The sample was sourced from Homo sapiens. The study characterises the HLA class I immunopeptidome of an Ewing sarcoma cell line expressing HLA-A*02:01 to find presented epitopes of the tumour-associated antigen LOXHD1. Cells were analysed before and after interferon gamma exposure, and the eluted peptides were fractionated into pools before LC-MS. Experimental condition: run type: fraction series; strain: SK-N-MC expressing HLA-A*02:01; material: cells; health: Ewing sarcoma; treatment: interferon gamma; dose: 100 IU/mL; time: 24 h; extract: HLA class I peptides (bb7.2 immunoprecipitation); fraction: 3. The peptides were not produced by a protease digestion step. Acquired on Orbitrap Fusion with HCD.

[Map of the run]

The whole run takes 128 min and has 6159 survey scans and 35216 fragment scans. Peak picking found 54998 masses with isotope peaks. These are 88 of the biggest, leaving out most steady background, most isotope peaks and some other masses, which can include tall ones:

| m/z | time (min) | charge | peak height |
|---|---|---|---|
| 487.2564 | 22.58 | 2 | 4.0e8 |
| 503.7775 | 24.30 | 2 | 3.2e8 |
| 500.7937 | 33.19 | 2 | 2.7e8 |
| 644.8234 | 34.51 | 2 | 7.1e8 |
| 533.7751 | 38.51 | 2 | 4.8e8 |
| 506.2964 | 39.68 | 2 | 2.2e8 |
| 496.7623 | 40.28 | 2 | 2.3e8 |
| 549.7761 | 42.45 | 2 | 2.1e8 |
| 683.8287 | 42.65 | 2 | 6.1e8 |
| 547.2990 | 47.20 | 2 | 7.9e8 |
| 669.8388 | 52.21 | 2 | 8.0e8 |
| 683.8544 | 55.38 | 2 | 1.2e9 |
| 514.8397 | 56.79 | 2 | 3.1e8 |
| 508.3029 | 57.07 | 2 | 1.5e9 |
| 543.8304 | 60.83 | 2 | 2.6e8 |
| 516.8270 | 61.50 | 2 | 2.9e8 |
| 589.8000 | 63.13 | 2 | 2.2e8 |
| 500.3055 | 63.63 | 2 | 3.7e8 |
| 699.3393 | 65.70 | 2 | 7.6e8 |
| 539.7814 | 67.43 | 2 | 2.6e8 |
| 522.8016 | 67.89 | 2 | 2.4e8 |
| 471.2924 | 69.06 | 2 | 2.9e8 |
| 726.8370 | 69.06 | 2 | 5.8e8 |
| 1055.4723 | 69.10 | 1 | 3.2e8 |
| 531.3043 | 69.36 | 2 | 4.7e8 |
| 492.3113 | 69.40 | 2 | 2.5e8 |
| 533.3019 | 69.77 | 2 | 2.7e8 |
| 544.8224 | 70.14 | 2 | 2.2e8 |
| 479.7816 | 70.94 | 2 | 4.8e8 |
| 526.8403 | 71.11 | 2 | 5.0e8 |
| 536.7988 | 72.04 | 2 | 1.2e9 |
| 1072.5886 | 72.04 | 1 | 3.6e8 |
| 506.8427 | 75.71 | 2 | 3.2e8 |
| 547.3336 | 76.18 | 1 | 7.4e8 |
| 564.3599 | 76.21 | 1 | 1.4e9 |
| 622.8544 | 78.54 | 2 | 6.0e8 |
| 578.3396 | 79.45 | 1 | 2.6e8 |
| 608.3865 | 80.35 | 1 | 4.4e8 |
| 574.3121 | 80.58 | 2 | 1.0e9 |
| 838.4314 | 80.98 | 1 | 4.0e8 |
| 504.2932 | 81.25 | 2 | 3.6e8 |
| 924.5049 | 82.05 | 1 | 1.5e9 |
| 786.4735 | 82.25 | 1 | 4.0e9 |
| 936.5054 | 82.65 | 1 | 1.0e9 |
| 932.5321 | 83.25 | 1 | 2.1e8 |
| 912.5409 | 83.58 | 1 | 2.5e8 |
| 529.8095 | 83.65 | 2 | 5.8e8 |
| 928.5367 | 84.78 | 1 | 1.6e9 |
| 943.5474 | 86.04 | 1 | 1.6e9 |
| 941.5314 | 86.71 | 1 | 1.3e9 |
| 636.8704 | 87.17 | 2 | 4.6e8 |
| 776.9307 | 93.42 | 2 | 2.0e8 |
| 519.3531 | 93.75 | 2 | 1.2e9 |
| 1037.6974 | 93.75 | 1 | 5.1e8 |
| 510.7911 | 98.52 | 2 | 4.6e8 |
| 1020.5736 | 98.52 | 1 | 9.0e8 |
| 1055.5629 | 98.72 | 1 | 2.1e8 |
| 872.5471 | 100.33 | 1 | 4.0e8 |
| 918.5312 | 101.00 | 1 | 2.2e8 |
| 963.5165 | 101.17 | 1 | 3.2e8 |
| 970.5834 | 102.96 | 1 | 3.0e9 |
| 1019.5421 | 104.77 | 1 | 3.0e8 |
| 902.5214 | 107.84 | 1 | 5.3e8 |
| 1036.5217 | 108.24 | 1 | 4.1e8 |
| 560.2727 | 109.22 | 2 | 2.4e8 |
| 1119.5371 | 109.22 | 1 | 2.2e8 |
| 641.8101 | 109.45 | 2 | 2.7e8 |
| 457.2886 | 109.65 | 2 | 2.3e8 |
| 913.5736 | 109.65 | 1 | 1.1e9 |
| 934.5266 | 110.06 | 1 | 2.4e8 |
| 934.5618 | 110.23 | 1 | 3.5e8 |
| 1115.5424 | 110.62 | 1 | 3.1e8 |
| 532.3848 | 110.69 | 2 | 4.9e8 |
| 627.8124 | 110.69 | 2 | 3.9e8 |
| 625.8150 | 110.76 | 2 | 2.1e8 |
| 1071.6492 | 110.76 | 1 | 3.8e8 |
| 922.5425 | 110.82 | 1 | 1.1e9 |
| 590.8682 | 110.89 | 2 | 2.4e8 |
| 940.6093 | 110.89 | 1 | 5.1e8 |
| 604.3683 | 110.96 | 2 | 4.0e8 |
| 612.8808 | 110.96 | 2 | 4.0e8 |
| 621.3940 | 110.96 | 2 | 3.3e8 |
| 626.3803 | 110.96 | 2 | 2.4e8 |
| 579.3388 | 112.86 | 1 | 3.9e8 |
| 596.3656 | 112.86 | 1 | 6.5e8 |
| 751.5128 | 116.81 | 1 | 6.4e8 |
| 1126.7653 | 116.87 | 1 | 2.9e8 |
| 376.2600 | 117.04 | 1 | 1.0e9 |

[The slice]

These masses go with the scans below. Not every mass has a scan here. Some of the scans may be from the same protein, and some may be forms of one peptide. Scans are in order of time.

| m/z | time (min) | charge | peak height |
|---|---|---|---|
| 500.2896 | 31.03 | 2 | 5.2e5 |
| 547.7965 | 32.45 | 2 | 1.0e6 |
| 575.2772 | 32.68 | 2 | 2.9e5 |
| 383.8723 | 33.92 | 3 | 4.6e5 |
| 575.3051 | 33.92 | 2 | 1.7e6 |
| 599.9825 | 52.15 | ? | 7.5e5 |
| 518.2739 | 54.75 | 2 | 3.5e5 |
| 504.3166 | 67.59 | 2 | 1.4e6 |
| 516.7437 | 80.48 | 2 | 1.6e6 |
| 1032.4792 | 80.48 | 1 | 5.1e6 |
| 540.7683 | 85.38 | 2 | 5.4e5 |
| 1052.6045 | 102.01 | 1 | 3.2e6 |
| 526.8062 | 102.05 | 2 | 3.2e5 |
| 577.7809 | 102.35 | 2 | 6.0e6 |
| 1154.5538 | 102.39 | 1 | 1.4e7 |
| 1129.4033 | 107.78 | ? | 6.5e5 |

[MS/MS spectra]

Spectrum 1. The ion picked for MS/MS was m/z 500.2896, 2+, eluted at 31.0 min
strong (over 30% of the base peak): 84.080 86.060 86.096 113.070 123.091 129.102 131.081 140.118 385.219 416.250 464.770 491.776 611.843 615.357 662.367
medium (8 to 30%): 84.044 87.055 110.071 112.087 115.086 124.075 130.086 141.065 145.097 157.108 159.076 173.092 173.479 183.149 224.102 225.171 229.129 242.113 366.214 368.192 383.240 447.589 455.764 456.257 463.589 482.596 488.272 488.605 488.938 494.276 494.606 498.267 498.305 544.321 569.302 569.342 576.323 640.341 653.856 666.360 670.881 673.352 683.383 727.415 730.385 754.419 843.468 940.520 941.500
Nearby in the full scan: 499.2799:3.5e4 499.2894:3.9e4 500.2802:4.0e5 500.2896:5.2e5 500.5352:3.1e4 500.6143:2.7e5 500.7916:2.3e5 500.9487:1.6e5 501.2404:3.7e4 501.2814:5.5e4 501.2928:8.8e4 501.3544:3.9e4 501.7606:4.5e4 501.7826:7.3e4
Hits:
1. RIDIANARA | 0.99
From: Synaptosomal-associated protein 23 (SNAP23, O00161)
Annotation: 86.096: immonium L/I, 87.055: immonium N, 112.087: immonium R-17, 229.129: y2-17, 368.192: b3-17, 385.219: b3, 455.764: b8^2, 491.776: p-17^2, 498.305: b4, 569.342: b5, 615.357: y6, 666.360: b6-17, 683.383: b6, 730.385: y7, 754.419: b7, 843.468: y8

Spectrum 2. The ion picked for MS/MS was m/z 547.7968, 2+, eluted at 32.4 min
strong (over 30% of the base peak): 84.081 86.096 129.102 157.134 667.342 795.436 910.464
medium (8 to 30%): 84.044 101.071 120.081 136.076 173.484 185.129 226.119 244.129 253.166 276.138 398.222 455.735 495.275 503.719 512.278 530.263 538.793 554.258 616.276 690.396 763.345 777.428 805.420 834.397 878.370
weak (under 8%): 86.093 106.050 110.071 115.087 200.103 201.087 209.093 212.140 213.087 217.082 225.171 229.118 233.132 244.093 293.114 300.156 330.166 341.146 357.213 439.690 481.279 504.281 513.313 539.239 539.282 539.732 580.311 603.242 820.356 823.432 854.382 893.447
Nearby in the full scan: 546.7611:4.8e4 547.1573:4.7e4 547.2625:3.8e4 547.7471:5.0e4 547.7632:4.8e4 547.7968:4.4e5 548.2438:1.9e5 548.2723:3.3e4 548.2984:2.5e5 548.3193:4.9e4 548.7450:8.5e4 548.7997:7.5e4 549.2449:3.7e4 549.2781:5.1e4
Hits:
1. ALDKIRYES | 0.99
From: Heat shock protein HSP 90-beta (HSP90AB1, P08238) (or a close relative)
Annotation: 84.044: immonium E-18, 84.081: immonium K-17, 86.096: immonium L/I, 106.050: y1, 136.076: immonium Y, 157.134: a2, 185.129: b2, 217.082: y2-18, 229.118: int LD, 244.129: int DK, 293.114: int YE, 300.156: b3, 357.213: int LDK, 398.222: y6^2, 455.735: y7^2, 495.275: b8^2, 512.278: y8^2, 513.313: int DKIR, 538.793: p-18^2, 539.282: p-17^2, 554.258: y4, 667.342: y5, 777.428: y6-18, 795.436: y6, 910.464: y7

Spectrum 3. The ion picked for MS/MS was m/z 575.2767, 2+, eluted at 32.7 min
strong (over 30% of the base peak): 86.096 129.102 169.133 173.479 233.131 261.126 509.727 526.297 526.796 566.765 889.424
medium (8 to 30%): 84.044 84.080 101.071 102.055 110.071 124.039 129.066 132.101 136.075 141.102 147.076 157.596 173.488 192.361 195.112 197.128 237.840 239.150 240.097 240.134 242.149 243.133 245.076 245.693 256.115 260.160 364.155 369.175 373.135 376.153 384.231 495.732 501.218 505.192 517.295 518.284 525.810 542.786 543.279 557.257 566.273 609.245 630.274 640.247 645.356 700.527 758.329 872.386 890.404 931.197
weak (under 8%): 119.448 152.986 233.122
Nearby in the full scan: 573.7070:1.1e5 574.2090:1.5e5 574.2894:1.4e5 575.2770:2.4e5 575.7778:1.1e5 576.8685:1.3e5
Hits:
1. M(ox)LDEQKEQL | 0.99
From: Synaptosomal-associated protein 23 (SNAP23, O00161)
Annotation: 84.044: immonium E-18, 84.080: immonium K-17, 86.096: immonium L/I, 101.071: immonium Q, 102.055: immonium E, 132.101: y1, 197.128: b2-64, 233.131: a2, 242.149: y2-18, 243.133: y2-17, 260.160: y2, 261.126: b2, 373.135: int DEQ, 376.153: b3, 501.218: b8-17^2, 505.192: b4, 509.727: b8^2, 517.295: y4, 543.279: p-64^2, 566.273: p-18^2, 566.765: p-17^2, 645.356: y5, 872.386: b7-18, 889.424: y7

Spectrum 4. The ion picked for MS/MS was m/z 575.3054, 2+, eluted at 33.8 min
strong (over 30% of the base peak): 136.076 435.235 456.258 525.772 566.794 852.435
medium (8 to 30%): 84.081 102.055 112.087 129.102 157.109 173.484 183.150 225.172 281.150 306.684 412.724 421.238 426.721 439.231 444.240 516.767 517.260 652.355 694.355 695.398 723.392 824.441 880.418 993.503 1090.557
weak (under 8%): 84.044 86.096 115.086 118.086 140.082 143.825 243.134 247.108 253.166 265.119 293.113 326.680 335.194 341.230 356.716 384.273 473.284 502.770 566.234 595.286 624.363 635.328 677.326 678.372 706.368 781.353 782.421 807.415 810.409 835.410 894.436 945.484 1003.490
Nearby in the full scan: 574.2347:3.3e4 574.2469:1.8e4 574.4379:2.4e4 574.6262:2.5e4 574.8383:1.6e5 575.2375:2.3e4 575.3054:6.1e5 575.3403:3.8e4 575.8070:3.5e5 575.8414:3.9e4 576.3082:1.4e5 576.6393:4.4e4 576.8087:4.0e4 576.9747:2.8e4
Hits:
1. RIADRGAEYV | 0.99
From: Splicing factor 3B subunit 1 (SF3B1, O75533)
Annotation: 84.044: immonium E-18, 86.096: immonium L/I, 102.055: immonium E, 112.087: immonium R-17, 118.086: y1, 136.076: immonium Y, 253.166: b2-17, 265.119: int EY-28, 281.150: y2, 293.113: int EY, 306.684: b5^2, 326.680: b6-17^2, 335.194: b6^2, 341.230: b3, 426.721: b8-17^2, 435.235: b8^2, 439.231: b4-17, 456.258: b4, 516.767: b9^2, 566.794: p-17^2, 652.355: b6-17, 677.326: y6-17, 694.355: y6, 723.392: b7-17, 852.435: b8-17, 880.418: y8, 993.503: y9

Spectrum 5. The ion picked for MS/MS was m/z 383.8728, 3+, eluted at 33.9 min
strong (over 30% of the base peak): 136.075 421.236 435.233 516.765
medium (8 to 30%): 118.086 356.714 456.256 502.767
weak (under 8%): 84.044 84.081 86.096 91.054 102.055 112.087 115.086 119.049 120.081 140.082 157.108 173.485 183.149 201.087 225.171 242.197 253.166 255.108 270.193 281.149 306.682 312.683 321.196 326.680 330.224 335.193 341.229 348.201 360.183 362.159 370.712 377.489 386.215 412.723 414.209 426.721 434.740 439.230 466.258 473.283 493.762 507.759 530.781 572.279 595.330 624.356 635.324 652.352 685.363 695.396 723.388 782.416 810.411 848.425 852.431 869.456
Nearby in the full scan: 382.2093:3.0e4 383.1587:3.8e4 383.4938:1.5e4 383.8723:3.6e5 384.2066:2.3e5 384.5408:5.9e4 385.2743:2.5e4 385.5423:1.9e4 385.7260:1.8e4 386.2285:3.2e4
Same neutral mass as scan 4, in a different charge state and at about the same time. Recurring here: that scan's b3, b4, b5^2, b6^2, b8^2, b9^2, y1 and y2.
Hits:
1. RIADRGAEYV | 0.99
From: Splicing factor 3B subunit 1 (SF3B1, O75533)
Annotation: 84.044: immonium E-18, 86.096: immonium L/I, 102.055: immonium E, 112.087: immonium R-17, 118.086: y1, 136.075: immonium Y, 201.087: int AE, 242.197: a2, 253.166: b2-17, 270.193: b2, 281.149: y2, 306.682: b5^2, 326.680: b6-17^2, 335.193: b6^2, 341.229: b3, 370.712: b7^2, 414.209: int RGAE, 426.721: b8-17^2, 435.233: b8^2, 439.230: b4-17, 456.256: b4, 507.759: b9-18^2, 516.765: b9^2, 595.330: b5-17, 652.352: b6-17, 723.388: b7-17, 852.431: b8-17, 869.456: b8

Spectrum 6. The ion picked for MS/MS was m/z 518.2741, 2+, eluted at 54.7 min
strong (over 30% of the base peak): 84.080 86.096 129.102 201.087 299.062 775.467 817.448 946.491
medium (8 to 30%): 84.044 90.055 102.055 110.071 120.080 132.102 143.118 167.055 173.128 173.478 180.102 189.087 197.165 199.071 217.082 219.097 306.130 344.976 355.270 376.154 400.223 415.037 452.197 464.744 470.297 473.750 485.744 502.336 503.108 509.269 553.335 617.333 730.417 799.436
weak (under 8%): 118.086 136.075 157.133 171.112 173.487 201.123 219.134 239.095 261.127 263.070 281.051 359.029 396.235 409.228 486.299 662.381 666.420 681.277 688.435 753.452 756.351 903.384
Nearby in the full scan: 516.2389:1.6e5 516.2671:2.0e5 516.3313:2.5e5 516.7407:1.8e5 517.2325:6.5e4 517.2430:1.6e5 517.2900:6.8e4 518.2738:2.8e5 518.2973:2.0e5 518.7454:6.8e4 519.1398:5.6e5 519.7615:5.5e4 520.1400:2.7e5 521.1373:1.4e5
Hits:
1. KLIDM(ox)LSEA | 0.99
From: Hydroxymethylglutaryl-CoA lyase, mitochondrial (HMGCL, P35914)
Annotation: 84.044: immonium E-18, 84.080: immonium K-17, 86.096: immonium L/I, 90.055: y1, 102.055: immonium E, 173.128: int LS-28, 189.087: int SE-28, 199.071: int SE-18, 201.087: y2-18, 201.123: int LS, 217.082: int SE, 219.097: y2, 261.127: int M(ox)L, 263.070: int DM(ox), 306.130: y3, 355.270: b3, 376.154: int IDM(ox), 400.223: b7-18^2, 409.228: b7^2, 464.744: b8-18^2, 470.297: b4, 473.750: b8^2, 509.269: p-18^2, 553.335: b5-64, 617.333: b5, 666.420: b6-64, 681.277: y6, 730.417: b6, 753.452: b7-64, 799.436: b7-18, 817.448: b7, 946.491: b8

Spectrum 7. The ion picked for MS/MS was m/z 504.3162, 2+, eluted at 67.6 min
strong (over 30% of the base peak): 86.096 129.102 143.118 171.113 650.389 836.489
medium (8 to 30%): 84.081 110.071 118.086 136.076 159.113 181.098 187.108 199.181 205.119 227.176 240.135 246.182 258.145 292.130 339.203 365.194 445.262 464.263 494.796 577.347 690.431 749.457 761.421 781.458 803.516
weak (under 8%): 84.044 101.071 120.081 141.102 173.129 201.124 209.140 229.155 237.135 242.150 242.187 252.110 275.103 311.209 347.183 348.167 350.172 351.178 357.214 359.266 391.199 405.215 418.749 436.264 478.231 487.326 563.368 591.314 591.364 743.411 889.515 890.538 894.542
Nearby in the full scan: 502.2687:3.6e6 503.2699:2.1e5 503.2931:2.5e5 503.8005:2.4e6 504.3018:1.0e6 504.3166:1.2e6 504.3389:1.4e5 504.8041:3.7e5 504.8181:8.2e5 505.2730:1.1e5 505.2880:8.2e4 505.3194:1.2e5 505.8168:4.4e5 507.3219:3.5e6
Hits:
1. IIINHVISV | 0.99
From: SWI/SNF-related matrix-associated actin-dependent regulator of chromatin subfamily D member 1 (SMARCD1, Q96GM5)
Annotation: 86.096: immonium L/I, 110.071: immonium H, 118.086: y1, 187.108: y2-18, 199.181: a2, 205.119: y2, 227.176: b2, 351.178: int NHV, 365.194: int INH, 464.263: int INHV, 563.368: a5, 591.364: b5, 690.431: b6, 781.458: y7, 803.516: b7, 894.542: y8
Further peaks fit a co-eluting peptide: GLSVYQIKV/2 at m/z 503.80, with 171.113: b2, 246.182: y2, 258.145: b3, 357.214: b4, 359.266: y3, 487.326: y4, 650.389: y5, 749.457: y6, 761.421: b7, 836.489: y7, 889.515: b8

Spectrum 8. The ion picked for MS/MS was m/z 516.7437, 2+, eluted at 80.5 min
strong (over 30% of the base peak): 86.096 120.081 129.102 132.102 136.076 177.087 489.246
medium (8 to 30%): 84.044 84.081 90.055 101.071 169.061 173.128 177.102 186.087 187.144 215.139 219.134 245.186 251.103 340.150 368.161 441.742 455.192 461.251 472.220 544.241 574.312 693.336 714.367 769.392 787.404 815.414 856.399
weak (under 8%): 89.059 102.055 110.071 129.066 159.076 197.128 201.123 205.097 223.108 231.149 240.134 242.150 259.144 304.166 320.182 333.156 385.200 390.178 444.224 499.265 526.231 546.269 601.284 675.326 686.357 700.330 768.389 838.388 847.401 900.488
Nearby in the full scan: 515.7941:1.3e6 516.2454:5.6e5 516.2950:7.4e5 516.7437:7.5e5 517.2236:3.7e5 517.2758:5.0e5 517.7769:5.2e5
Hits:
1. GQFGVGFYSA | 0.99
From: Heat shock protein HSP 90-beta (HSP90AB1, P08238) (or a close relative)
Annotation: 84.044: immonium Q-17, 90.055: y1, 101.071: immonium Q, 120.081: immonium F, 136.076: immonium Y, 159.076: y2-18, 169.061: b2-17, 177.087: y2, 177.102: int FG-28, 186.087: b2, 205.097: int FG, 223.108: int YS-28, 251.103: int YS, 304.166: int FGV, 333.156: b3, 340.150: y3, 368.161: int GFY, 390.178: b4, 455.192: int GFYS, 461.251: a5, 472.220: b5-17, 489.246: b5, 526.231: y5-18, 544.241: y5, 546.269: b6, 675.326: b7-18, 693.336: b7, 700.330: y7, 838.388: b8-18, 847.401: y8, 856.399: b8

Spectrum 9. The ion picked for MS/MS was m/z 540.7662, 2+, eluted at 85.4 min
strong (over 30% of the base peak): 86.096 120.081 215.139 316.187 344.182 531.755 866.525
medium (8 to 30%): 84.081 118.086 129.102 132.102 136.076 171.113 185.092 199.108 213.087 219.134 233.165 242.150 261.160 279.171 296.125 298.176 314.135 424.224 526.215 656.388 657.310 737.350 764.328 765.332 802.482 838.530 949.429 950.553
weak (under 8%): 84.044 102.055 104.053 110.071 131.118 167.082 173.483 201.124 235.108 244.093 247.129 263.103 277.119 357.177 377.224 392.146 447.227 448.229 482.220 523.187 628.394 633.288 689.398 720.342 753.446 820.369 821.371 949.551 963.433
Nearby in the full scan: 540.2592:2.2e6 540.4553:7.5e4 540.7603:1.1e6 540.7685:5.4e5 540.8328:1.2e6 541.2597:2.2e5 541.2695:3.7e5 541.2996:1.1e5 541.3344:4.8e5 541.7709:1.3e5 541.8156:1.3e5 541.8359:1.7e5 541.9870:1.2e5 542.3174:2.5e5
Hits:
1. FLYPSEPDL | 0.99
From: Coiled-coil domain-containing protein 22 (CCDC22, O60826)
Annotation: 84.044: immonium E-18, 86.096: immonium L/I, 102.055: immonium E, 120.081: immonium F, 132.102: y1, 136.076: immonium Y, 233.165: a2, 247.129: y2, 261.160: b2, 296.125: int PSE-18, 314.135: int PSE, 344.182: y3, 424.224: b3, 526.215: int PSEPD, 657.310: y6, 737.350: b6, 820.369: y7, 949.429: b8
Further peaks fit a co-eluting peptide: IQDFEMPTV/2 at m/z 540.26, with 118.086: y1, 219.134: y2, 242.150: b2, 316.187: y3, 357.177: b3, 447.227: y4, 633.288: b5, 764.328: b6

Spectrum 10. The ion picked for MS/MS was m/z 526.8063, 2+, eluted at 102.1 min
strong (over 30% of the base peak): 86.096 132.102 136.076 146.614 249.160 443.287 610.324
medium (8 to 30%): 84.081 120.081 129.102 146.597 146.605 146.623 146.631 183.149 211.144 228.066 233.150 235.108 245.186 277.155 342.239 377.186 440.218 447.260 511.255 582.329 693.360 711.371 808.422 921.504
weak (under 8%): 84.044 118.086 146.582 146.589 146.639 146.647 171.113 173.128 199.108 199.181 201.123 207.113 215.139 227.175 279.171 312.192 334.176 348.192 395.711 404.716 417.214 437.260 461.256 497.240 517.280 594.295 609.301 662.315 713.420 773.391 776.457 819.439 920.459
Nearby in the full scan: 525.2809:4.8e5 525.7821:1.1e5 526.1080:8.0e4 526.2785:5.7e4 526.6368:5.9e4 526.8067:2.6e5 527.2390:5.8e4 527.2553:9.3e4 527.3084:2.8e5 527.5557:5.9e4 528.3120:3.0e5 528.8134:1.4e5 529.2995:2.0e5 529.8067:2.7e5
Hits:
1. YIYAVTPLL | 0.99
From: Splicing factor 3B subunit 1 (SF3B1, O75533)
Annotation: 86.096: immonium L/I, 132.102: y1, 136.076: immonium Y, 171.113: int AV, 173.128: int VT-28, 183.149: int PL-28, 199.108: int TP, 201.123: int VT, 207.113: int YA-28, 211.144: int PL, 227.175: y2-18, 235.108: int YA, 245.186: y2, 249.160: a2, 277.155: b2, 312.192: int TPL, 334.176: int YAV, 342.239: y3, 348.192: int IYA, 440.218: b3, 443.287: y4, 447.260: int IYAV, 511.255: b4, 582.329: a5, 610.324: b5, 693.360: b6-18, 711.371: b6, 776.457: y7, 808.422: b7, 921.504: b8

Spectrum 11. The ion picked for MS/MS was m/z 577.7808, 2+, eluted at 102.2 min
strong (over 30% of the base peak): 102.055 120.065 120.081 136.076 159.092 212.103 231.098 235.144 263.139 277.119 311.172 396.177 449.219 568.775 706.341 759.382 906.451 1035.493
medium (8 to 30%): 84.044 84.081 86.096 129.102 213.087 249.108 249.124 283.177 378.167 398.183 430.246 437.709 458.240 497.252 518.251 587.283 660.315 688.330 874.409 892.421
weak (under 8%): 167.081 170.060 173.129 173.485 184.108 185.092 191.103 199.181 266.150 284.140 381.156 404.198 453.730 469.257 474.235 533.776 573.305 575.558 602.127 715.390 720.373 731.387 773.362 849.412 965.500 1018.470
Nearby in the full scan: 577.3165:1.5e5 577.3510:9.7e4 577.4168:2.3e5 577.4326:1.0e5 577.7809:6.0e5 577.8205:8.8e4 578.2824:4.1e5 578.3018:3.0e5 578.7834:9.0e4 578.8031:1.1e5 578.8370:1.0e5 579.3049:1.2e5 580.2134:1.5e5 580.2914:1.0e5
Hits:
1. YVWPNVFET | 0.99
From: Splicing factor 3B subunit 1 (SF3B1, O75533)
Annotation: 84.044: immonium E-18, 102.055: y1-18, 120.065: y1, 120.081: immonium F, 136.076: immonium Y, 159.092: immonium W, 184.108: int PN-28, 212.103: int PN, 231.098: y2-18, 235.144: a2, 249.108: y2, 249.124: int FE-28, 263.139: b2, 277.119: int FE, 284.140: int WP, 311.172: int PNV, 378.167: y3-18, 396.177: y3, 398.183: int WPN, 449.219: b3, 458.240: int PNVF, 497.252: int VWPN, 568.775: p-18^2, 587.283: int PNVFE, 660.315: b5, 688.330: y6-18, 706.341: y6, 731.387: a6, 759.382: b6, 874.409: y7-18, 892.421: y7, 906.451: b7, 1018.470: b8-17, 1035.493: b8

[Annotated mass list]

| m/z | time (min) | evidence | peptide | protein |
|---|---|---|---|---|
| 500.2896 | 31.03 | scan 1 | RIDIANARA | SNAP23 |
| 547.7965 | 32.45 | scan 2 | ALDKIRYES | HSP90AB1 (or a close relative) |
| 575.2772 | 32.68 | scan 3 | M(ox)LDEQKEQL | SNAP23 |
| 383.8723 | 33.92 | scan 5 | RIADRGAEYV | SF3B1 |
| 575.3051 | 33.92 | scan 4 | RIADRGAEYV | SF3B1 |
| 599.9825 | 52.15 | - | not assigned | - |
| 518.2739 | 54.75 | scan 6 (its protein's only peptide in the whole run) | KLIDM(ox)LSEA | HMGCL (rests on one peptide) |
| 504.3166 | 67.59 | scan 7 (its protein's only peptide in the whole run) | IIINHVISV | SMARCD1 (rests on one peptide) |
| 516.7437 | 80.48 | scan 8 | GQFGVGFYSA | HSP90AB1 (or a close relative) |
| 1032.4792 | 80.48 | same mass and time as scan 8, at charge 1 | GQFGVGFYSA | HSP90AB1 (or a close relative) |
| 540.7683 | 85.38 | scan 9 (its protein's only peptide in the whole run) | FLYPSEPDL | CCDC22 (rests on one peptide) |
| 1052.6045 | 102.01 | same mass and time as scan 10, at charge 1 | YIYAVTPLL | SF3B1 |
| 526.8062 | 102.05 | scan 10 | YIYAVTPLL | SF3B1 |
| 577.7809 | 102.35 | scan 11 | YVWPNVFET | SF3B1 |
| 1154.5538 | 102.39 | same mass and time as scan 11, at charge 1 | YVWPNVFET | SF3B1 |
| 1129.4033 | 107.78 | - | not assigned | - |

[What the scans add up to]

- Scans 1 and 3: 2 peptides of Synaptosomal-associated protein 23 (SNAP23, O00161). These scans cover residues 44-52 and 197-205 of its 211 residues.
- Scans 2 and 8: 2 peptides of Heat shock protein HSP 90-beta (HSP90AB1, P08238). These scans cover residues 50-58 and 127-136 of its 724 residues. Each could also come from a close relative.
- Scans 4, 5, 10 and 11: 3 peptides of Splicing factor 3B subunit 1 (SF3B1, O75533). These scans cover residues 1041-1050, 1165-1173 and 1214-1222 of its 1304 residues.